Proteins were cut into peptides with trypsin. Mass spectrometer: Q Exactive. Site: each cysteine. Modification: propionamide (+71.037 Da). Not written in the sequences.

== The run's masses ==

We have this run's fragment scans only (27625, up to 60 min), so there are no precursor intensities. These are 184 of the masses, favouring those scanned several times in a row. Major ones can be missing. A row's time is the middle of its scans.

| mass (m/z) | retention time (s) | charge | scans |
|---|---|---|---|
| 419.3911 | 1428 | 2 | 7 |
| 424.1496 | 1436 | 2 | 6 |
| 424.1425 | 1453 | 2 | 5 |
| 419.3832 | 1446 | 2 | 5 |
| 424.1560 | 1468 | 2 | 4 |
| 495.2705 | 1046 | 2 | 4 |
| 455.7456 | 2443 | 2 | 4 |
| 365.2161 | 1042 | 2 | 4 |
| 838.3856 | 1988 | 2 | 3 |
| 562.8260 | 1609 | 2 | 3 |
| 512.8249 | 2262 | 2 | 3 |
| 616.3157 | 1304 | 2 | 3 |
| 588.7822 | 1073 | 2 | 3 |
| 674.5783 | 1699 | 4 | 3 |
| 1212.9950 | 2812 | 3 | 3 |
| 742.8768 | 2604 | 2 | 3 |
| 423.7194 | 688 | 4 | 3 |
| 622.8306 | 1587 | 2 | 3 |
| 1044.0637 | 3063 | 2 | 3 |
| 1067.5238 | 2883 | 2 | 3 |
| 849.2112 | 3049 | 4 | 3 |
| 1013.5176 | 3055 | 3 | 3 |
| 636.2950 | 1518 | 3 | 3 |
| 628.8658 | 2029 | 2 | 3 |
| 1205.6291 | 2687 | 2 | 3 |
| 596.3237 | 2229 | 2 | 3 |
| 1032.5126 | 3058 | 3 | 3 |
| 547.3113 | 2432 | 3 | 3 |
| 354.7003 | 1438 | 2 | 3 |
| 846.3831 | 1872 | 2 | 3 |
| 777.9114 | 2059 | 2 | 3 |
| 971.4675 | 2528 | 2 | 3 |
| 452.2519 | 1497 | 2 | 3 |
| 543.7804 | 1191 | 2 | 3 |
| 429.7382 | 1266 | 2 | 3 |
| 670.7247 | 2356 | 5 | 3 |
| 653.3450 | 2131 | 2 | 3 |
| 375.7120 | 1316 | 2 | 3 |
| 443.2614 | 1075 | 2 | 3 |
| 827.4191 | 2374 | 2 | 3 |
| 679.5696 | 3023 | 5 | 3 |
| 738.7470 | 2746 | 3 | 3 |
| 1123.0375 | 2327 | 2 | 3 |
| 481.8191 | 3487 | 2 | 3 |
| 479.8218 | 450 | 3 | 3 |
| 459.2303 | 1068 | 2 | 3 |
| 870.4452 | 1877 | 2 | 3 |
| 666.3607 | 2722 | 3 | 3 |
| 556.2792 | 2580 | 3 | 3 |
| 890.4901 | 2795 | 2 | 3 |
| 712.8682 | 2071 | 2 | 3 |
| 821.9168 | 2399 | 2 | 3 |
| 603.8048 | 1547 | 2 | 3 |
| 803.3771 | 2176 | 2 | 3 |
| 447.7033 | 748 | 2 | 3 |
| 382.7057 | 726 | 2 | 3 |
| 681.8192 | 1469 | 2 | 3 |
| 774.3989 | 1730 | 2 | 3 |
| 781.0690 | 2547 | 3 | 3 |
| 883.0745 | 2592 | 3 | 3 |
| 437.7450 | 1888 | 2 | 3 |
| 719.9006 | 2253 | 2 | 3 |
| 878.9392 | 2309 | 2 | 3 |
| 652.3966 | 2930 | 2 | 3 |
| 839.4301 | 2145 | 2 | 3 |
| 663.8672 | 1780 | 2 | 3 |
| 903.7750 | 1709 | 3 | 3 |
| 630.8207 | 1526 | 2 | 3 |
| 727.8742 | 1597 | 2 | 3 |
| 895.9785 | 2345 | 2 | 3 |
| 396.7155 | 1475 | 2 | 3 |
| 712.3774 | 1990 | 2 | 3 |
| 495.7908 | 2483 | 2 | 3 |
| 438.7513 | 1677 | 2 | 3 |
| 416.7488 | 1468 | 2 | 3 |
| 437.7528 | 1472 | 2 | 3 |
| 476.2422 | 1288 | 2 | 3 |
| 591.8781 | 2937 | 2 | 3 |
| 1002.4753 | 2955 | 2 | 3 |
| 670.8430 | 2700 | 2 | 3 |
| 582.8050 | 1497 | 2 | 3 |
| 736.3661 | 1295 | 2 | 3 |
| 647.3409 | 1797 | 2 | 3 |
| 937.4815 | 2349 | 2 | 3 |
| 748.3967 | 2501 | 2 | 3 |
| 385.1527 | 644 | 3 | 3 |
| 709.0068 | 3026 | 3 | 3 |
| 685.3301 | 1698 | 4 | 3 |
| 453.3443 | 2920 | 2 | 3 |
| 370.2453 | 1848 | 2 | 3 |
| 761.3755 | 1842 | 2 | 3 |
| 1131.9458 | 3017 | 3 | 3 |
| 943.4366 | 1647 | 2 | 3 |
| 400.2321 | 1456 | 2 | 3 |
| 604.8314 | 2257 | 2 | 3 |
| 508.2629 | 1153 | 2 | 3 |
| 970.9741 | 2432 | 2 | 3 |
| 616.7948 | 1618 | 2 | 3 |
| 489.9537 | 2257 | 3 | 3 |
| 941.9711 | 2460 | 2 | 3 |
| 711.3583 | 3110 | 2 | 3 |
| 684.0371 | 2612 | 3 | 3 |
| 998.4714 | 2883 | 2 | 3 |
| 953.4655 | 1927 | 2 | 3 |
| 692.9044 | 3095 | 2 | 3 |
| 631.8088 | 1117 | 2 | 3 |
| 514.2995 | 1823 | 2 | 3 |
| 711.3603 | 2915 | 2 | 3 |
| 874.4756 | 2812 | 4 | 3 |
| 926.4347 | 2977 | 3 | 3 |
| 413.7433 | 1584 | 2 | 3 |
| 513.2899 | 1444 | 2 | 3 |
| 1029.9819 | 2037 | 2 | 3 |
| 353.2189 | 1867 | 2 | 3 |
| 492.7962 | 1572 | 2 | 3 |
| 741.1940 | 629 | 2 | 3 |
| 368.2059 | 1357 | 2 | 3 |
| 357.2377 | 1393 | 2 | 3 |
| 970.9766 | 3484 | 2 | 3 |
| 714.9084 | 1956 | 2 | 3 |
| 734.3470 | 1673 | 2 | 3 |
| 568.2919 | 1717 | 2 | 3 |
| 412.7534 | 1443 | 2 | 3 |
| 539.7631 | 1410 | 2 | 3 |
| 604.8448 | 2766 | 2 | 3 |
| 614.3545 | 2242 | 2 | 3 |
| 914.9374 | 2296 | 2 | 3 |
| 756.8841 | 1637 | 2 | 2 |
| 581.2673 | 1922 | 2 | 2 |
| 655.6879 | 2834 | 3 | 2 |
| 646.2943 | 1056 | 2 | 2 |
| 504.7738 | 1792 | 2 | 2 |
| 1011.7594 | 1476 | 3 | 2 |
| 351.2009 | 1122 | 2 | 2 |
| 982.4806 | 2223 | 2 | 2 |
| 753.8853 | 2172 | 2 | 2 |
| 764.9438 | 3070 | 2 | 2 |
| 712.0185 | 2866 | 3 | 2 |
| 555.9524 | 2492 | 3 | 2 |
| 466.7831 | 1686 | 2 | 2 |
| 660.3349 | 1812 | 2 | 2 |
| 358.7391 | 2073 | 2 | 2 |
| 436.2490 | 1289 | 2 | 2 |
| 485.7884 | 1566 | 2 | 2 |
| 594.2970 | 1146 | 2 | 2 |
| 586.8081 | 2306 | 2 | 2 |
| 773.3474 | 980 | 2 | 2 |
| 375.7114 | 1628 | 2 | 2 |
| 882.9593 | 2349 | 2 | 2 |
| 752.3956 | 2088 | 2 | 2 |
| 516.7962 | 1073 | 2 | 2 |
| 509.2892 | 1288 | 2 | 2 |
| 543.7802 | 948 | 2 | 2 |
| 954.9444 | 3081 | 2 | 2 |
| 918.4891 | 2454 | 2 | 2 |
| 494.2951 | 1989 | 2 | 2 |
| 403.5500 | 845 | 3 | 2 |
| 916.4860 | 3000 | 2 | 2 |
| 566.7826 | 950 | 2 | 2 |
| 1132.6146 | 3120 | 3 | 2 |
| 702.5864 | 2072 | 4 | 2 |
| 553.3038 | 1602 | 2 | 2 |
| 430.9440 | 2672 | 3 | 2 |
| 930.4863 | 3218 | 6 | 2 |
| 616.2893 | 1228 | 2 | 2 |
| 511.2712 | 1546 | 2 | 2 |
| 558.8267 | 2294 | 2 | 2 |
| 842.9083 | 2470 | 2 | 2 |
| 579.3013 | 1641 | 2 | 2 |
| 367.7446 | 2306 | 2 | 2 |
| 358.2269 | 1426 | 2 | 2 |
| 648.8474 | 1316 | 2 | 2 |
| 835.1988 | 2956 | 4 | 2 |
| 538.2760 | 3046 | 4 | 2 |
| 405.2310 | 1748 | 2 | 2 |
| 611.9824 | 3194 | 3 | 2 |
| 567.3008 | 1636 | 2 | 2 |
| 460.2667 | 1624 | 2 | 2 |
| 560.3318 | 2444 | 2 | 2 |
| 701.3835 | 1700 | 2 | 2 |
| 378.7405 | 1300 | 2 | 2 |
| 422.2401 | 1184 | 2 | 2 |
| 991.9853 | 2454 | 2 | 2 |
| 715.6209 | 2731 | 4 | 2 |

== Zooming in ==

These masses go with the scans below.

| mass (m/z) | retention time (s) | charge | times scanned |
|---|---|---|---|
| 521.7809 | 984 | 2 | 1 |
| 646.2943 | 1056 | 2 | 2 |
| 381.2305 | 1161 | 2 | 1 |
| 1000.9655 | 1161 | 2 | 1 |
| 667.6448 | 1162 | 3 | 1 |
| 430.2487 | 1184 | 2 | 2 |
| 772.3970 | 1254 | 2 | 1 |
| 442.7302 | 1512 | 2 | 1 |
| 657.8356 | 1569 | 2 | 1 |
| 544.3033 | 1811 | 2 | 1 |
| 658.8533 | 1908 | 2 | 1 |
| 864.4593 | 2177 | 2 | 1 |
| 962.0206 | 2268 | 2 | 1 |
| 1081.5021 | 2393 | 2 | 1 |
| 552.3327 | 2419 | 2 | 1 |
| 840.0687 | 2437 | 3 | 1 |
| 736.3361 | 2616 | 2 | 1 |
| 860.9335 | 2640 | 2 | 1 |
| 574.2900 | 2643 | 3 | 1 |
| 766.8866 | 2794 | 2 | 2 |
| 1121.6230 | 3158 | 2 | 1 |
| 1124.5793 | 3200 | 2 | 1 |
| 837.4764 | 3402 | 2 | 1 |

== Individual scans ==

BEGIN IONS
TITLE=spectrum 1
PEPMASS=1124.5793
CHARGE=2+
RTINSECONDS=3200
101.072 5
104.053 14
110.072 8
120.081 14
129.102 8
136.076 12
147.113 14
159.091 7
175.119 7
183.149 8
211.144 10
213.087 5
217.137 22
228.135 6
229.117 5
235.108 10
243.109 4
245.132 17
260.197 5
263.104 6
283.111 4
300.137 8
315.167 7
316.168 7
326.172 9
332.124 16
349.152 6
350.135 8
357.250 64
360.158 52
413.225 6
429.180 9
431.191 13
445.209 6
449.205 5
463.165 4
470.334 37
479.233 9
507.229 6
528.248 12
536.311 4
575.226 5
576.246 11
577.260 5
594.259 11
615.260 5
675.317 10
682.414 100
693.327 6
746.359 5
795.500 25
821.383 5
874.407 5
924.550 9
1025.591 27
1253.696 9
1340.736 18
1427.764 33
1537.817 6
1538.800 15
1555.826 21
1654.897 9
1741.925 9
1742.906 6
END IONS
Matched peaks: 147.113 (y1); 260.197 (y2); 357.250 (y3); 470.334 (y4); 682.414 (y6); 795.500 (y7); 924.550 (y8); 1025.591 (y9); 1253.696 (y11); 1340.736 (y12); 1427.764 (y13); 1555.826 (y14); 1654.897 (y15); 1741.925 (y16); 245.132 (b2); 360.158 (b3); 507.229 (b4); 594.259 (b5); 693.327 (b6); 821.383 (b7); 129.102 (y1-H2O); 1537.817 (y14-H2O); 1538.800 (y14-NH3); 576.246 (b5-H2O); 675.317 (b6-H2O); 217.137 (a2); 479.233 (a4); 183.149 (internal LP-CO); 211.144 (internal LP); 213.087 (internal PD); 228.135 (internal VQ); 229.117 (internal LD); 235.108 (internal FS); 263.104 (internal DF); 315.167 (internal SVQ); 326.172 (internal LPD); 332.124 (internal DFS-H2O); 350.135 (internal DFS); 449.205 (internal DFSV); 536.311 (internal PDLPL); 101.072 (imm Q); 104.053 (imm M); 120.081 (imm F)
Plausible peptides:
1. MLDFSVQSSEVTELPDLPLK: 99%

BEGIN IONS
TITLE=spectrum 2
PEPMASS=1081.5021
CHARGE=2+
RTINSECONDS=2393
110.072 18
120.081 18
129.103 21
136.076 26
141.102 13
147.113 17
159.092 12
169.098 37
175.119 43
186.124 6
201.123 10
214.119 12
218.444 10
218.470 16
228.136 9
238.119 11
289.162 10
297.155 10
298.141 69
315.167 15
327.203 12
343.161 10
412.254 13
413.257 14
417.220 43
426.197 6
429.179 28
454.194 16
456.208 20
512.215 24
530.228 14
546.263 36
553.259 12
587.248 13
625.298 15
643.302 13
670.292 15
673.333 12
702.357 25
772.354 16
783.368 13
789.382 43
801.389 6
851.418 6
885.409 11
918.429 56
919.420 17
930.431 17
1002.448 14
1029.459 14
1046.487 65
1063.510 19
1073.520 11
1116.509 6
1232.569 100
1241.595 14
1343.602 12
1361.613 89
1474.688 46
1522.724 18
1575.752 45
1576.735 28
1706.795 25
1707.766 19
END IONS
Matched peaks: 175.119 (y1); 289.162 (y2); 417.220 (y4); 546.263 (y5); 702.357 (y7); 789.382 (y8); 918.429 (y9); 1046.487 (y10); 1232.569 (y11); 1361.613 (y12); 1474.688 (y13); 1575.752 (y14); 1706.795 (y15); 1002.448 (y18++); 456.208 (b5); 587.248 (b6); 801.389 (b8); 930.431 (b9); 1116.509 (b10); 772.354 (y8-NH3); 1029.459 (y10-NH3); 1343.602 (y12-H2O); 238.119 (b3-H2O); 670.292 (b7-H2O); 783.368 (b8-H2O); 228.136 (a3); 141.102 (internal PA-CO); 169.098 (internal PA); 298.141 (internal PAE); 343.161 (internal GVEG); 429.179 (internal PAEM); 530.228 (internal PAEMT); 159.092 (imm W)
Plausible peptides:
1. ASPAEMTLEWQESGVEGANR: 99%

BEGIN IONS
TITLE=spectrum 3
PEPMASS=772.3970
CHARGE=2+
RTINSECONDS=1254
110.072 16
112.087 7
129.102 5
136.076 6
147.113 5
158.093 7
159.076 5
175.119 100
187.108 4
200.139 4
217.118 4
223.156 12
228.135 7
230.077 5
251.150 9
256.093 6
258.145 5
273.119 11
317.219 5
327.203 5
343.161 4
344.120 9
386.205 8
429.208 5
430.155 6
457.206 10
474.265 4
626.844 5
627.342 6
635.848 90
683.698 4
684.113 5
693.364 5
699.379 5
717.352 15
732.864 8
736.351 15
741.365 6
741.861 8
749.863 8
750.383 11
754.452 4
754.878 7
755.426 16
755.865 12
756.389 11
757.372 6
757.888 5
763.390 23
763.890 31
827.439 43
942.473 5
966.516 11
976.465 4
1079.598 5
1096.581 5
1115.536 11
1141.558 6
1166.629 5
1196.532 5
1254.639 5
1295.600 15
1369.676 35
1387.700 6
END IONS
Matched peaks: 175.119 (y1); 474.265 (y4); 827.439 (y7); 635.848 (y11++); 693.364 (y12++); 159.076 (b2); 717.352 (b7); 942.473 (b9); 1141.558 (b11); 1254.639 (b12); 1369.676 (b13); 158.093 (y1-NH3); 273.119 (y2-NH3); 386.205 (y3-NH3); 966.516 (y8-NH3); 1079.598 (y9-NH3); 1166.629 (y10-NH3); 626.844 (y11-H2O++); 627.342 (y11-NH3++); 256.093 (b3-H2O); 430.155 (b5-H2O); 763.390 (precursor-H2O++); 763.890 (precursor-NH3++); 112.087 (imm R-NH3)
Plausible peptides:
1. GTDSSIRPQQALDR: 99%

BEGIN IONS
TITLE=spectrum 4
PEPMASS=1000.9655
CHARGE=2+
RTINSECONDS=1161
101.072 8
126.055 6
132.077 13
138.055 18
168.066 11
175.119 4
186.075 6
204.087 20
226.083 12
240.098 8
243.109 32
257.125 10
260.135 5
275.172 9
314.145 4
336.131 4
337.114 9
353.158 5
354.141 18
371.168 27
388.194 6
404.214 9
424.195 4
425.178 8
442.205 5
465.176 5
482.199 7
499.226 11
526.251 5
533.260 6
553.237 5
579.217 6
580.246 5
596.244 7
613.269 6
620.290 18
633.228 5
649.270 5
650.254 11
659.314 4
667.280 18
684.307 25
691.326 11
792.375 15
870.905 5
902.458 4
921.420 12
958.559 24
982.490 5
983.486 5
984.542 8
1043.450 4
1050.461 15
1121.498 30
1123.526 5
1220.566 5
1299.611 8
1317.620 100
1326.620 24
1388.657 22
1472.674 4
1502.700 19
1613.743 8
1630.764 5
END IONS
Matched peaks: 275.172 (y3); 404.214 (y4); 533.260 (y5); 620.290 (y6); 691.326 (y7); 792.375 (y8); 921.420 (y9); 1050.461 (y10); 1121.498 (y11); 1220.566 (y12); 1317.620 (y13); 659.314 (y13++); 1388.657 (y14); 1502.700 (y15); 1630.764 (y16); 243.109 (b2); 371.168 (b3); 499.226 (b4); 613.269 (b5); 684.307 (b6); 1299.611 (y13-H2O); 1613.743 (y16-NH3); 870.905 (y17-H2O++); 226.083 (b2-NH3); 353.158 (b3-H2O); 354.141 (b3-NH3); 482.199 (b4-NH3); 596.244 (b5-NH3); 667.280 (b6-NH3); 257.125 (internal QQ); 314.145 (internal QNA); 442.205 (internal QQNA); 526.251 (internal PVAEE); 101.072 (imm Q)
Plausible peptides:
1. NQQQNAPVAEETASEEGAK: 99%

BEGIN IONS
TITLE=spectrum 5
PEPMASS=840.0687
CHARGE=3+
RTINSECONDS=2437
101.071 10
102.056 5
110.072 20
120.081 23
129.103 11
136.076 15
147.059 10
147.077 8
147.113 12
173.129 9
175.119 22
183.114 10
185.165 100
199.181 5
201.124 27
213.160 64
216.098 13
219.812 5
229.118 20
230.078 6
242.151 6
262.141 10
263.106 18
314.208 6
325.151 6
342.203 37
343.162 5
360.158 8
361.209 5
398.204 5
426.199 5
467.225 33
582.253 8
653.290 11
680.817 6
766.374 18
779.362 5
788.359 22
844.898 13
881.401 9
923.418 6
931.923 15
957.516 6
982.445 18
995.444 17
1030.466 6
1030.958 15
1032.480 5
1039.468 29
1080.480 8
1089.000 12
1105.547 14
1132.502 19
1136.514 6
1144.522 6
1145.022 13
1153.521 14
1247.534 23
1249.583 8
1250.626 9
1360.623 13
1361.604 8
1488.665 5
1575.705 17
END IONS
Matched peaks: 175.119 (y1); 467.225 (y3); 582.253 (y4); 653.290 (y5); 766.374 (y6); 881.401 (y7); 995.444 (y8); 1132.502 (y9); 1247.534 (y10); 1360.623 (y11); 680.817 (y11++); 1488.665 (y12); 1575.705 (y13); 788.359 (y13++); 844.898 (y14++); 931.923 (y15++); 982.445 (y16++); 1039.468 (y17++); 1089.000 (y18++); 1153.521 (y19++); 213.160 (b2); 342.203 (b3); 1030.466 (y17-H2O++); 1030.958 (y17-NH3++); 1080.480 (y18-NH3++); 1144.522 (y19-H2O++); 185.165 (a2); 314.208 (a3); 173.129 (internal LS-CO); 183.114 (internal LS-H2O); 201.124 (internal LS); 216.098 (internal NT); 229.118 (internal VE); 230.078 (internal ND); 242.151 (internal QL); 325.151 (internal EVN-H2O); 343.162 (internal EVN); 101.071 (imm Q); 102.056 (imm E); 110.072 (imm H); 136.076 (imm Y); 1145.022 (y19-H2O++ isotope)
Plausible peptides:
1. LVEVNTCLSQLDHNDLADYER: 99%

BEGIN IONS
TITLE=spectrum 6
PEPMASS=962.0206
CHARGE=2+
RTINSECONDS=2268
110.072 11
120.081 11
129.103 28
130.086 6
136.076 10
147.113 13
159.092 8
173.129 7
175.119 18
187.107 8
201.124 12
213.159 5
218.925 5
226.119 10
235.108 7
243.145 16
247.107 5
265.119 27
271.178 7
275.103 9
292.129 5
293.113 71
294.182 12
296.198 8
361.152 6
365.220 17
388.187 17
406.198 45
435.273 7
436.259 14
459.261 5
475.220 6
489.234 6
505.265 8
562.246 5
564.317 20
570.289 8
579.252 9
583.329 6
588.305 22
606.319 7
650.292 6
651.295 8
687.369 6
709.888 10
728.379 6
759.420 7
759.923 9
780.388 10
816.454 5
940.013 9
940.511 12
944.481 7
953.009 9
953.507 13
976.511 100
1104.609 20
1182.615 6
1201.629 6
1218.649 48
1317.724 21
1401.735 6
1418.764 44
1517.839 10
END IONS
Matched peaks: 175.119 (y1); 435.273 (y3); 564.317 (y4); 780.388 (y6); 976.511 (y8); 1104.609 (y9); 1218.649 (y10); 1317.724 (y11); 1418.764 (y12); 709.888 (y12++); 1517.839 (y13); 759.420 (y13++); 293.113 (b2); 406.198 (b3); 505.265 (b4); 606.319 (b5); 271.178 (y2-NH3); 1201.629 (y10-NH3); 1401.735 (y12-NH3); 275.103 (b2-H2O); 388.187 (b3-H2O); 588.305 (b5-H2O); 687.369 (b6-H2O); 265.119 (a2); 953.009 (precursor-H2O++); 953.507 (precursor-NH3++); 173.129 (internal VT-CO); 201.124 (internal VT); 213.159 (internal LV); 243.145 (internal NK); 120.081 (imm F); 136.076 (imm Y); 759.923 (y13++ isotope)
Plausible peptides:
1. EYLVTVNKPVTDEFIR: 99%

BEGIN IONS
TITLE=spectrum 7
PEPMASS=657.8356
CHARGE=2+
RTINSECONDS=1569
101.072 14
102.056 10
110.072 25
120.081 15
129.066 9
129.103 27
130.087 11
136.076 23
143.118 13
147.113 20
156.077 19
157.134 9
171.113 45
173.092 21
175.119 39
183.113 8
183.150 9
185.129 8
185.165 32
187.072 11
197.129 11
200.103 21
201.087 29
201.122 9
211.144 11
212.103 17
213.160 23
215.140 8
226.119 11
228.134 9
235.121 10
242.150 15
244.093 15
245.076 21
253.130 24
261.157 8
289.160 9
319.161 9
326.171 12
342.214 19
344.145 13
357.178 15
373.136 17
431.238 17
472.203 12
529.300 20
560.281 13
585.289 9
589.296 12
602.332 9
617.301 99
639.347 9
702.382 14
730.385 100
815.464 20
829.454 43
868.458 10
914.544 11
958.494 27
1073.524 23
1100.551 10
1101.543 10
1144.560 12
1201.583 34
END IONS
Matched peaks: 175.119 (y1); 431.238 (y3); 560.281 (y4); 617.301 (y5); 730.385 (y6); 829.454 (y7); 958.494 (y8); 1073.524 (y9); 1144.560 (y10); 1201.583 (y11); 171.113 (b2); 242.150 (b3); 357.178 (b4); 585.289 (b6); 143.118 (a2); 129.066 (internal GA); 185.165 (internal VL-CO); 187.072 (internal AD); 213.160 (internal VL); 244.093 (internal GAD); 245.076 (internal DE); 344.145 (internal DEV); 373.136 (internal GADE); 101.072 (imm Q); 102.056 (imm E)
Plausible peptides:
1. IGADEVLGEQQR: 99%

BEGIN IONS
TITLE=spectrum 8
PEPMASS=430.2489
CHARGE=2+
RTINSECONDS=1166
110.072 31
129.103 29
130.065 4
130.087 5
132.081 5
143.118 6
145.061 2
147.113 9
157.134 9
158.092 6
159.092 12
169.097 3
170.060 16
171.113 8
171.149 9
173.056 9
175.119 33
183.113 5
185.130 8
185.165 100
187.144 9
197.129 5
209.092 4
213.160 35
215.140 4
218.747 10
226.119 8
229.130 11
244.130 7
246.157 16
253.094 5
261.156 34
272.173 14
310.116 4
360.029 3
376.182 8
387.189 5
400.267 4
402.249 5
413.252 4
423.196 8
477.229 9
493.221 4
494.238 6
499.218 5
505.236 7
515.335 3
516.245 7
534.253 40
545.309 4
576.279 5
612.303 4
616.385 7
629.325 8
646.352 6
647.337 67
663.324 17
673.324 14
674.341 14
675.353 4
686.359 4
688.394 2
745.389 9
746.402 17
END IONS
Matched peaks: 147.113 (y1); 261.156 (y2); 376.182 (y3); 477.229 (y4); 534.253 (y5); 647.337 (y6); 746.402 (y7); 213.160 (b2); 129.103 (y1-H2O); 130.087 (y1-NH3); 244.130 (y2-NH3); 516.245 (y5-H2O); 629.325 (y6-H2O); 185.165 (a2); 143.118 (internal IG-CO); 171.113 (internal IG); 387.189 (internal IGTD)
Plausible peptides:
1. IVIGTDNK: 99%

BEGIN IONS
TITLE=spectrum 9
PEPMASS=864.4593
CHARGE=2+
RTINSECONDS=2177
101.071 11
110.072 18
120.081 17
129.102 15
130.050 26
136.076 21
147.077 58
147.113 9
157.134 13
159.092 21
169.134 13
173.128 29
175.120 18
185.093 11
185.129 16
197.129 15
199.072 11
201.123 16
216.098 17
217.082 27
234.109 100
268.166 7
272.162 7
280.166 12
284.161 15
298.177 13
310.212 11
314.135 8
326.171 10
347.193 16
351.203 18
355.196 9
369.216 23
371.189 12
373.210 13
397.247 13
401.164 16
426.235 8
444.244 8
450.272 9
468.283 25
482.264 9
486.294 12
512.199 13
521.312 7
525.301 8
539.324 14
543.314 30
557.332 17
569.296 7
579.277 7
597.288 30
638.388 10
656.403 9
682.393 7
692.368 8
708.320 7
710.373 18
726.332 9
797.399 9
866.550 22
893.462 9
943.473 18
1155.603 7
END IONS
Matched peaks: 147.077 (y1); 234.109 (y2); 347.193 (y3); 543.314 (y5); 943.473 (y9); 185.129 (b2); 486.294 (b5); 557.332 (b6); 656.403 (b7); 130.050 (y1-NH3); 216.098 (y2-H2O); 217.082 (y2-NH3); 525.301 (y5-H2O); 268.166 (b3-H2O); 369.216 (b4-H2O); 468.283 (b5-H2O); 539.324 (b6-H2O); 638.388 (b7-H2O); 157.134 (a2); 169.134 (internal PV-CO); 173.128 (internal TV-CO); 185.093 (internal SP); 197.129 (internal PV); 201.123 (internal TV); 272.162 (internal TVA); 284.161 (internal SPV); 310.212 (internal PVI); 314.135 (internal PTD); 326.171 (internal VEP); 373.210 (internal TTVA); 397.247 (internal SPVI); 401.164 (internal PTDS); 597.288 (internal PTDSPV); 101.071 (imm Q)
Plausible peptides:
1. AITTVAVEPTDSPVISQ: 99%

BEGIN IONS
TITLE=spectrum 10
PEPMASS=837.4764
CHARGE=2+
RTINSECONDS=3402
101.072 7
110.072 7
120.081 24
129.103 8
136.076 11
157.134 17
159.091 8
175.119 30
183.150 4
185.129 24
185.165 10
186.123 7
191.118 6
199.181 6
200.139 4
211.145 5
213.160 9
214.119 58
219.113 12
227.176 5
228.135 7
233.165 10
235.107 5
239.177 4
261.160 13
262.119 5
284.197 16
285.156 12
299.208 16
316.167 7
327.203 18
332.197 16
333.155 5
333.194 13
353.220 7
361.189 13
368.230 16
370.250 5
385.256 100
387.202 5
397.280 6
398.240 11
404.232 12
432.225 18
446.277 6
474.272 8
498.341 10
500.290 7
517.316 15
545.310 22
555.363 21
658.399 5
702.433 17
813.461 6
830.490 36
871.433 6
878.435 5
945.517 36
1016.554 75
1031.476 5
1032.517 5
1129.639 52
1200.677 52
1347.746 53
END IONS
Matched peaks: 175.119 (y1); 385.256 (y3); 498.341 (y4); 555.363 (y5); 702.433 (y6); 830.490 (y7); 945.517 (y8); 1016.554 (y9); 1129.639 (y10); 1200.677 (y11); 1347.746 (y12); 214.119 (b3); 327.203 (b4); 474.272 (b5); 545.310 (b6); 658.399 (b7); 368.230 (y3-NH3); 813.461 (y7-NH3); 186.123 (a3); 299.208 (a4); 446.277 (a5); 517.316 (a6); 157.134 (internal AI-CO); 183.150 (internal IP-CO); 185.129 (internal AI); 185.165 (internal VI-CO); 191.118 (internal FA-CO); 211.145 (internal IP); 213.160 (internal VI); 219.113 (internal FA); 233.165 (internal IF-CO); 261.160 (internal IF); 332.197 (internal IFA); 333.155 (internal QFG); 101.072 (imm Q); 120.081 (imm F)
Plausible peptides:
1. GGVIFAIADQFGIPIR: 99%

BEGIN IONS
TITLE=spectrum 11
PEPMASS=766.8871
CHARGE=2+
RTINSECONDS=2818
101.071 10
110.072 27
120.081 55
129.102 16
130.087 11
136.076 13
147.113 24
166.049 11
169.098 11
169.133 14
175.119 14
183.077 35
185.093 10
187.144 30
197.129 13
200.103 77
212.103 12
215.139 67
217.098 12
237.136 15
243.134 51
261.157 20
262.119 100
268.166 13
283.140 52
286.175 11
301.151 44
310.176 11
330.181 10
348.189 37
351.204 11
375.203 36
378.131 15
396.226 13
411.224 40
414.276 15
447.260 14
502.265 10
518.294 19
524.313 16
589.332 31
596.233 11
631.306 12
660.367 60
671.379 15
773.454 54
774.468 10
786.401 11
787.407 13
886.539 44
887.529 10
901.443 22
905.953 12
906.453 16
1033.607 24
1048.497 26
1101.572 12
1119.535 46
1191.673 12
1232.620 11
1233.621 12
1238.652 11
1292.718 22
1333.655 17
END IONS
Matched peaks: 147.113 (y1); 310.176 (y2); 411.224 (y3); 524.313 (y4); 671.379 (y5); 786.401 (y6); 1048.497 (y8); 1119.535 (y9); 1232.620 (y10); 1333.655 (y11); 200.103 (b2); 301.151 (b3); 129.102 (y1-H2O); 130.087 (y1-NH3); 183.077 (b2-NH3); 283.140 (b3-H2O); 396.226 (b4-H2O); 268.166 (internal TIA-H2O); 286.175 (internal TIA); 378.131 (internal FDD); 101.071 (imm Q); 120.081 (imm F); 136.076 (imm Y); 1233.621 (y10 isotope)
Plausible peptides:
1. AQTIAFDDFITYK: 99%

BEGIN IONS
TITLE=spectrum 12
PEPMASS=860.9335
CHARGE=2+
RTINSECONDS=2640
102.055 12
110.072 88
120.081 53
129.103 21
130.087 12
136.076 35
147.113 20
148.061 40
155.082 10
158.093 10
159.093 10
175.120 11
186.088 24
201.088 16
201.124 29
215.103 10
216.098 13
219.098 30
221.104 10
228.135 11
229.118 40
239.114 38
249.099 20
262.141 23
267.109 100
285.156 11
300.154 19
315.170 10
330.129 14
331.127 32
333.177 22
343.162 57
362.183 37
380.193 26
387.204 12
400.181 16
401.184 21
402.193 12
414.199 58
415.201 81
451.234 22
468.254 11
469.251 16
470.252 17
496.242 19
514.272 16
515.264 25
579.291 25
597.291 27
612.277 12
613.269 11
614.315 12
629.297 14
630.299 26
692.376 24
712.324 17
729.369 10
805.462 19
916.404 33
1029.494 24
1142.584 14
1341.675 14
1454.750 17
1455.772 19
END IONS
Matched peaks: 147.113 (y1); 262.141 (y2); 333.177 (y3); 496.242 (y4); 597.291 (y5); 712.324 (y6); 916.404 (y8); 1029.494 (y9); 1142.584 (y10); 1341.675 (y12); 1454.750 (y13); 267.109 (b2); 380.193 (b3); 451.234 (b4); 579.291 (b5); 692.376 (b6); 805.462 (b7); 129.103 (y1-H2O); 130.087 (y1-NH3); 315.170 (y3-H2O); 249.099 (b2-H2O); 362.183 (b3-H2O); 239.114 (a2); 102.055 (imm E); 110.072 (imm H); 120.081 (imm F); 136.076 (imm Y)
Plausible peptides:
1. HELAQLLGFDTYADK: 99%

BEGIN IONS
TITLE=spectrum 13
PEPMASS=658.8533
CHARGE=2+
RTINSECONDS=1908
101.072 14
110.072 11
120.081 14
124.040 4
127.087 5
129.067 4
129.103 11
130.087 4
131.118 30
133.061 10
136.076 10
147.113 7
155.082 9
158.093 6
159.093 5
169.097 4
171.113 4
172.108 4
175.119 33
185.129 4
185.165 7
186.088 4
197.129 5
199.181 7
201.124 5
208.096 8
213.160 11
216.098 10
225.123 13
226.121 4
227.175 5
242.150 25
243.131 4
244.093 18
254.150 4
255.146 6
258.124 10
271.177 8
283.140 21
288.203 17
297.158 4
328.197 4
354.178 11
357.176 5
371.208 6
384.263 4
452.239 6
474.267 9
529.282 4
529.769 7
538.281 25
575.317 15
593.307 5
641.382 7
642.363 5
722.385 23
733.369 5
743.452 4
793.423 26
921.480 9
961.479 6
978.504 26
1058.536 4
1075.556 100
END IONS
Matched peaks: 175.119 (y1); 288.203 (y2); 474.267 (y4); 575.317 (y5); 722.385 (y6); 793.423 (y7); 921.480 (y8); 978.504 (y9); 1075.556 (y10); 538.281 (y10++); 242.150 (b2); 158.093 (y1-NH3); 271.177 (y2-NH3); 452.239 (y8-H2O++); 961.479 (y9-NH3); 1058.536 (y10-NH3); 529.769 (y10-NH3++); 593.307 (y11-H2O++); 225.123 (b2-NH3); 127.087 (internal PG-CO); 155.082 (internal PG); 186.088 (internal GQ); 226.121 (internal QP); 283.140 (internal QPG); 354.178 (internal PGQA); 101.072 (imm Q); 120.081 (imm F)
Plausible peptides:
1. LQPGQAFTGELR: 99%

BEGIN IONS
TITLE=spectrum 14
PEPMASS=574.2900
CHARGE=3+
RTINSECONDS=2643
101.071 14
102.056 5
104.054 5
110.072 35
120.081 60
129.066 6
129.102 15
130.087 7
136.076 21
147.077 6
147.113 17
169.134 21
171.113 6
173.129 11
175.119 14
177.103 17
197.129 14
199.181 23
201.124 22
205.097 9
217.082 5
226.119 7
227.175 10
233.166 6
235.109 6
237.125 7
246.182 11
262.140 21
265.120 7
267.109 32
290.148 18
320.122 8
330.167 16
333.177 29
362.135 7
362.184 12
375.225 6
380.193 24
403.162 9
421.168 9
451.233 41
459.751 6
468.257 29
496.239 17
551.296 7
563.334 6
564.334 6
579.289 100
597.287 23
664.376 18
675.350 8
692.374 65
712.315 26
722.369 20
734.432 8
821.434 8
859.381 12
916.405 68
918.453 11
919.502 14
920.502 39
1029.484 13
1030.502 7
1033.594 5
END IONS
Same neutral mass as scan 12, at another charge and at about the same time. Shared peaks include that scan's y1, y2, y3, y4, y5, y6, y8 and y9.
Matched peaks: 147.113 (y1); 262.140 (y2); 333.177 (y3); 496.239 (y4); 597.287 (y5); 712.315 (y6); 859.381 (y7); 916.405 (y8); 1029.484 (y9); 267.109 (b2); 380.193 (b3); 451.233 (b4); 226.119 (b4++); 579.289 (b5); 290.148 (b5++); 692.374 (b6); 129.102 (y1-H2O); 130.087 (y1-NH3); 362.184 (b3-H2O); 675.350 (b6-NH3); 551.296 (a5); 664.376 (a6); 171.113 (internal LG); 177.103 (internal GF-CO); 199.181 (internal LL-CO); 205.097 (internal GF); 217.082 (internal DT); 227.175 (internal LL); 235.109 (internal YA); 237.125 (internal TY-CO); 265.120 (internal TY); 320.122 (internal GFD); 421.168 (internal GFDT); 101.071 (imm Q); 102.056 (imm E); 110.072 (imm H); 120.081 (imm F); 136.076 (imm Y)
Plausible peptides:
1. HELAQLLGFDTYADK: 99%

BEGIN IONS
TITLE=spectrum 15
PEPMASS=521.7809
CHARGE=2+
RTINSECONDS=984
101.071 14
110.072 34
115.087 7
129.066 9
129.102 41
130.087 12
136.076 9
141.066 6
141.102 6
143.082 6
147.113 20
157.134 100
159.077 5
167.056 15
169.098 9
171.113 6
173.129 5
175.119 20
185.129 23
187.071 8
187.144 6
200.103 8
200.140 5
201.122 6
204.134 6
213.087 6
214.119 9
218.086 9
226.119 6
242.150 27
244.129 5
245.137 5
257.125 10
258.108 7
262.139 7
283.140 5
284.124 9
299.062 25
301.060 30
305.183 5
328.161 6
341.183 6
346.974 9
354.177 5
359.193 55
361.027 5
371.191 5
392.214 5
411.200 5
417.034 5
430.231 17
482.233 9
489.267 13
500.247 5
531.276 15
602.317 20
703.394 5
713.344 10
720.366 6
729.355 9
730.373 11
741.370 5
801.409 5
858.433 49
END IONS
Matched peaks: 147.113 (y1); 262.139 (y2); 359.193 (y3); 430.231 (y4); 531.276 (y5); 602.317 (y6); 730.373 (y7); 801.409 (y8); 858.433 (y9); 185.129 (b2); 242.150 (b3); 129.102 (y1-H2O); 130.087 (y1-NH3); 244.129 (y2-H2O); 341.183 (y3-H2O); 713.344 (y7-NH3); 157.134 (a2); 129.066 (internal GA); 141.102 (internal AP-CO); 169.098 (internal AP); 171.113 (internal IG); 200.103 (internal AQ); 213.087 (internal PD); 257.125 (internal GAQ); 284.124 (internal APD); 328.161 (internal GAQA); 101.071 (imm Q)
Plausible peptides:
1. AIGAQATAPDK: 99%

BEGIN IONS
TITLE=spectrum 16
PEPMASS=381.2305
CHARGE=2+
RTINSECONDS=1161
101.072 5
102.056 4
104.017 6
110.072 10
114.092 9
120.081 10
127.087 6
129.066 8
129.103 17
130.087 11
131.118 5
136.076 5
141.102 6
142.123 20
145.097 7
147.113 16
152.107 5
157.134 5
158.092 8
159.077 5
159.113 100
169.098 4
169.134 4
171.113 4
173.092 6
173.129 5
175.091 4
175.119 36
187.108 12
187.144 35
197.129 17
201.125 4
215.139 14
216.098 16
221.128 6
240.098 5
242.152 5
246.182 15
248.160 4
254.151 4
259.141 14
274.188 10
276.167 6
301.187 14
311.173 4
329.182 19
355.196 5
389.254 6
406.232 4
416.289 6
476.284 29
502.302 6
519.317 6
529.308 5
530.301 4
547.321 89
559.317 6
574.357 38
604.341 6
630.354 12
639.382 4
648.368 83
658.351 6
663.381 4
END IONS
Matched peaks: 175.119 (y1); 276.167 (y2); 389.254 (y3); 476.284 (y4); 547.321 (y5); 648.368 (y6); 215.139 (b2); 158.092 (y1-NH3); 259.141 (y2-NH3); 529.308 (y5-H2O); 630.354 (y6-H2O); 197.129 (b2-H2O); 355.196 (b4-H2O); 187.144 (a2); 145.097 (internal TA-CO); 159.077 (internal AS); 173.092 (internal TA); 173.129 (internal SL-CO); 201.125 (internal SL)
Plausible peptides:
1. ITASLTR: 50%
2. ITASITR: 50%
I/L variants: identical fragment masses.

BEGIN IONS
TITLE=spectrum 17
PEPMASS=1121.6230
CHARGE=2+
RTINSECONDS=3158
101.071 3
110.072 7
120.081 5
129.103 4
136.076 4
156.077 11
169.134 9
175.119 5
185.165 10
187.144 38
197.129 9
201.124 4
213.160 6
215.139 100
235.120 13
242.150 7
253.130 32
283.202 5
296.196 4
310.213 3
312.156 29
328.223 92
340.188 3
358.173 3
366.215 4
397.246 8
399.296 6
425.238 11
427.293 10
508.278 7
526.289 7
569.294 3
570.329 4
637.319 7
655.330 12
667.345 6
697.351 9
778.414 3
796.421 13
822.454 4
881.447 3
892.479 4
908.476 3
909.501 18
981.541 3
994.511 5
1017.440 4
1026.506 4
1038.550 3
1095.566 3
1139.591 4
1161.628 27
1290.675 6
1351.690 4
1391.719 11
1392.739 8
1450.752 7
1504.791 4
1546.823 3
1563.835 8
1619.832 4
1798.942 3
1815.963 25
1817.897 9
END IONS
Matched peaks: 156.077 (y1); 253.130 (y2); 366.215 (y3); 822.454 (y7); 1161.628 (y10); 1290.675 (y11); 1391.719 (y12); 1504.791 (y13); 1619.832 (y14); 1815.963 (y16); 908.476 (y16++); 215.139 (b2); 328.223 (b3); 427.293 (b4); 235.120 (y2-H2O); 637.319 (y11-NH3++); 1798.942 (y16-NH3); 197.129 (b2-H2O); 310.213 (b3-H2O); 187.144 (a2); 399.296 (a4); 185.165 (internal LV-CO); 213.160 (internal LV); 296.196 (internal VPV); 312.156 (internal PVD); 340.188 (internal PEL); 358.173 (internal TQQ); 425.238 (internal PVDI); 526.289 (internal PVDIT); 569.294 (internal PELTQ); 655.330 (internal PVDITE); 697.351 (internal PELTQQ); 101.071 (imm Q); 110.072 (imm H)
Plausible peptides:
1. TILVPVDITEPELTQQVIPH: 99%

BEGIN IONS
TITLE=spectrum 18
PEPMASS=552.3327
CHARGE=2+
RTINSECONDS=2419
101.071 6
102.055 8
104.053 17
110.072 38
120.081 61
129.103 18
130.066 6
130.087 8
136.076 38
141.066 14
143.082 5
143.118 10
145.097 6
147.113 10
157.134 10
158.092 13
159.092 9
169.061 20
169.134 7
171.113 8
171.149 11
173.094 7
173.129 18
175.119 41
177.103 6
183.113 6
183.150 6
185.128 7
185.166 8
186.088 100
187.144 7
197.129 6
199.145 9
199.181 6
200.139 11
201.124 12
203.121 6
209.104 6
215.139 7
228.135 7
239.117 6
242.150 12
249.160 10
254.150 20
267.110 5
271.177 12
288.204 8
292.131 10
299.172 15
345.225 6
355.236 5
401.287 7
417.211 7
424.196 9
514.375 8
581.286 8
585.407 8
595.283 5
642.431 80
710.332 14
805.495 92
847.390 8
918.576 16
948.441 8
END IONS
Matched peaks: 175.119 (y1); 288.204 (y2); 805.495 (y6); 918.576 (y7); 186.088 (b3); 299.172 (b4); 271.177 (y2-NH3); 101.071 (a2); 158.092 (a3); 242.150 (internal AGI); 102.055 (imm E); 120.081 (imm F)
Plausible peptides:
1. GAGIKIEFLR: 40%
2. another sequence or form: 60%

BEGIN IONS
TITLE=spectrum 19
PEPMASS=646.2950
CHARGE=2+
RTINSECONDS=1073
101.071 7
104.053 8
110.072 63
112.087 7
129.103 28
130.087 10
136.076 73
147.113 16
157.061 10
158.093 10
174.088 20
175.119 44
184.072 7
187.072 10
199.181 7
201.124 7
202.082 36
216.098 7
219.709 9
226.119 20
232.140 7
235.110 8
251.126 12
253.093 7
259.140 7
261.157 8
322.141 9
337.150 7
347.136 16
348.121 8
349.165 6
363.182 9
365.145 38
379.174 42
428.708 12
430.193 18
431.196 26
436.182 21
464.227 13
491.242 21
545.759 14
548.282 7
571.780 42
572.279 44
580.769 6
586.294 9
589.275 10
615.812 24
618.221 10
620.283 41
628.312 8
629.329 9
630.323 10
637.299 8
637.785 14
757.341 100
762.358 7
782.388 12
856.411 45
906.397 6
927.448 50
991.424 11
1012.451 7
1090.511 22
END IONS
Matched peaks: 175.119 (y1); 232.140 (y2); 363.182 (y3); 491.242 (y4); 620.283 (y5); 757.341 (y6); 379.174 (y6++); 856.411 (y7); 428.708 (y7++); 927.448 (y8); 464.227 (y8++); 1090.511 (y9); 545.759 (y9++); 589.275 (y10++); 202.082 (b2); 365.145 (b3); 436.182 (b4); 158.093 (y1-NH3); 184.072 (b2-H2O); 347.136 (b3-H2O); 348.121 (b3-NH3); 174.088 (a2); 337.150 (a3); 637.785 (precursor-NH3++); 235.110 (internal YA); 322.141 (internal SYA); 101.071 (imm Q); 104.053 (imm M); 110.072 (imm H); 112.087 (imm R-NH3); 136.076 (imm Y)
Plausible peptides:
1. NSYAVHEQMGR: 99%

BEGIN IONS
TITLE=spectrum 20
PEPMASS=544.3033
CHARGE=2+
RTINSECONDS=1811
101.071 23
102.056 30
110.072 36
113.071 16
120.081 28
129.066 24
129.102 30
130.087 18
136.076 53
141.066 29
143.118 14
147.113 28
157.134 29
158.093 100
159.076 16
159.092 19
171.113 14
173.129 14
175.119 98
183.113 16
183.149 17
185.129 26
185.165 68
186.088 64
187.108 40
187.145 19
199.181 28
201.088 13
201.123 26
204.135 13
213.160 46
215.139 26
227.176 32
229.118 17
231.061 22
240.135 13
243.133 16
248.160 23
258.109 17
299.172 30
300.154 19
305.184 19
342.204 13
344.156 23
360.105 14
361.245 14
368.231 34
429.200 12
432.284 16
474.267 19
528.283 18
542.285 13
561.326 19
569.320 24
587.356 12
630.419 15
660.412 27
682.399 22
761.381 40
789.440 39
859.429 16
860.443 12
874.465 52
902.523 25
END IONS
Matched peaks: 147.113 (y1); 248.160 (y2); 361.245 (y3); 432.284 (y4); 561.326 (y5); 789.440 (y7); 902.523 (y8); 186.088 (b2); 299.172 (b3); 129.102 (y1-H2O); 130.087 (y1-NH3); 158.093 (a2); 300.154 (internal VEA); 342.204 (internal LEV); 429.200 (internal EVEA); 102.056 (imm E)
Plausible peptides:
1. NALEVEALTK: 99%

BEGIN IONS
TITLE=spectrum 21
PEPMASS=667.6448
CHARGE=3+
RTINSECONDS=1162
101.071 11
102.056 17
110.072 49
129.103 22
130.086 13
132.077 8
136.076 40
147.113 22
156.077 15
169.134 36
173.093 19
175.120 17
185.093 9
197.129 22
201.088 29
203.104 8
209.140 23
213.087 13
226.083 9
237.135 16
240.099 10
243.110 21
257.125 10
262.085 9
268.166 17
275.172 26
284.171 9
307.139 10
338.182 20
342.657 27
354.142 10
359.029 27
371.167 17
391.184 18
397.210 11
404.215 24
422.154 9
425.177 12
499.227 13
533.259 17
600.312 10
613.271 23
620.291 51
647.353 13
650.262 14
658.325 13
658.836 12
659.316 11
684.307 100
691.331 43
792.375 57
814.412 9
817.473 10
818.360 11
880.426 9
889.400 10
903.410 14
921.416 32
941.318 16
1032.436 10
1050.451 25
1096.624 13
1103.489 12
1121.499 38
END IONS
Same neutral mass as scan 4, in a different charge state and at about the same time. The peaks in common include that scan's y4, y5, y6, y7, y8, y9, y11 and y13++.
Matched peaks: 147.113 (y1); 275.172 (y3); 404.215 (y4); 533.259 (y5); 620.291 (y6); 691.331 (y7); 792.375 (y8); 921.416 (y9); 1121.499 (y11); 659.316 (y13++); 243.110 (b2); 371.167 (b3); 499.227 (b4); 613.271 (b5); 684.307 (b6); 880.426 (b8); 129.103 (y1-H2O); 130.086 (y1-NH3); 903.410 (y9-H2O); 1103.489 (y11-H2O); 226.083 (b2-NH3); 354.142 (b3-NH3); 169.134 (internal PV-CO); 173.093 (internal TA); 197.129 (internal PV); 201.088 (internal AE); 257.125 (internal QQ); 268.166 (internal APV); 397.210 (internal PVAE); 101.071 (imm Q); 102.056 (imm E)
Plausible peptides:
1. NQQQNAPVAEETASEEGAK: 99%

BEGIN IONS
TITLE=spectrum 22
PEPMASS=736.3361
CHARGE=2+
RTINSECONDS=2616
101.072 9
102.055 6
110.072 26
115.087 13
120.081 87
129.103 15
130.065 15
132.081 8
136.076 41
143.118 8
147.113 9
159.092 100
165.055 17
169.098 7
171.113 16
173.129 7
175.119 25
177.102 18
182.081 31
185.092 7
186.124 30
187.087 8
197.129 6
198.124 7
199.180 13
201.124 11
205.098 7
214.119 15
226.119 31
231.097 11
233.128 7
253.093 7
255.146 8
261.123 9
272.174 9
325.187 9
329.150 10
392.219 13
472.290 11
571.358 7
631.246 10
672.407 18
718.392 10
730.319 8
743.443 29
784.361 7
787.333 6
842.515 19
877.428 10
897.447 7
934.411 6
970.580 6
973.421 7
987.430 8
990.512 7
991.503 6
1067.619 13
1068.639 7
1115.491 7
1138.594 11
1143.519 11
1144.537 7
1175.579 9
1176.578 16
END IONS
Matched peaks: 182.081 (y1); 329.150 (y2); 1115.491 (y9); 171.113 (b2); 987.430 (b8); 1143.519 (b10); 143.118 (a2); 101.072 (imm Q); 110.072 (imm H); 120.081 (imm F); 136.076 (imm Y); 159.092 (imm W)
Plausible peptides:
1. LGWSQYHDVGFY: 70%
2. another sequence or form: 30%

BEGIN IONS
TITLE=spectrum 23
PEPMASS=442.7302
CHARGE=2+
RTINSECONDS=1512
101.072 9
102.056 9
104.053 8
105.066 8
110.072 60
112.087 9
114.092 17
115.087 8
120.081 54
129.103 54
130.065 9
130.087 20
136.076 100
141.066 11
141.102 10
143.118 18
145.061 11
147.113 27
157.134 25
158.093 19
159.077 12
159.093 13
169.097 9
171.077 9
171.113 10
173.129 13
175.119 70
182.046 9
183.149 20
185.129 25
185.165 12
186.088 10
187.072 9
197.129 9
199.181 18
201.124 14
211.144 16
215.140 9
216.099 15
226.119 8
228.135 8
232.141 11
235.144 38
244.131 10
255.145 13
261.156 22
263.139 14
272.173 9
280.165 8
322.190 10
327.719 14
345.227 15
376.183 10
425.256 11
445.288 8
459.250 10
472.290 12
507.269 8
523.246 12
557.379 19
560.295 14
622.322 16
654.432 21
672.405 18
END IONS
Matched peaks: 147.113 (y1); 261.156 (y2); 376.183 (y3); 523.246 (y4); 622.322 (y5); 263.139 (b2); 129.103 (y1-H2O); 130.087 (y1-NH3); 244.131 (y2-NH3); 235.144 (a2); 120.081 (imm F); 136.076 (imm Y)
Plausible peptides:
1. VYVFDNK: 98%

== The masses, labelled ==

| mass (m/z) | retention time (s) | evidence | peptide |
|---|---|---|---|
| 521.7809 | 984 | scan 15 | AIGAQATAPDK |
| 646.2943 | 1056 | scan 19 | NSYAVHEQMGR |
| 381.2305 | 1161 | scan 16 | ITASLTR (I or L uncertain) |
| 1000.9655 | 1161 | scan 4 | NQQQNAPVAEETASEEGAK |
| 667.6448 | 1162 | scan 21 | NQQQNAPVAEETASEEGAK |
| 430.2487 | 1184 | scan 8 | IVIGTDNK |
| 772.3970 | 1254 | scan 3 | GTDSSIRPQQALDR |
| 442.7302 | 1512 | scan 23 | VYVFDNK |
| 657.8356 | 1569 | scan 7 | IGADEVLGEQQR |
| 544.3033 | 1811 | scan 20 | NALEVEALTK |
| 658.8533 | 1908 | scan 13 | LQPGQAFTGELR |
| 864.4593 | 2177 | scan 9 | AITTVAVEPTDSPVISQ |
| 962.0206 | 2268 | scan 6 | EYLVTVNKPVTDEFIR |
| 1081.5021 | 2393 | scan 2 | ASPAEMTLEWQESGVEGANR |
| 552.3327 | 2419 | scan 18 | GAGIKIEFLR (only a guess) |
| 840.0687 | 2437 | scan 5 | LVEVNTCLSQLDHNDLADYER |
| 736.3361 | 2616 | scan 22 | LGWSQYHDVGFY (uncertain) |
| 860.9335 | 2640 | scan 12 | HELAQLLGFDTYADK |
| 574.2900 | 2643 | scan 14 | HELAQLLGFDTYADK |
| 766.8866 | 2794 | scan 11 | AQTIAFDDFITYK |
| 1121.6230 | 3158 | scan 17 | TILVPVDITEPELTQQVIPH |
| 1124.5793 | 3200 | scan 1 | MLDFSVQSSEVTELPDLPLK |
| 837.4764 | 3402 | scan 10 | GGVIFAIADQFGIPIR |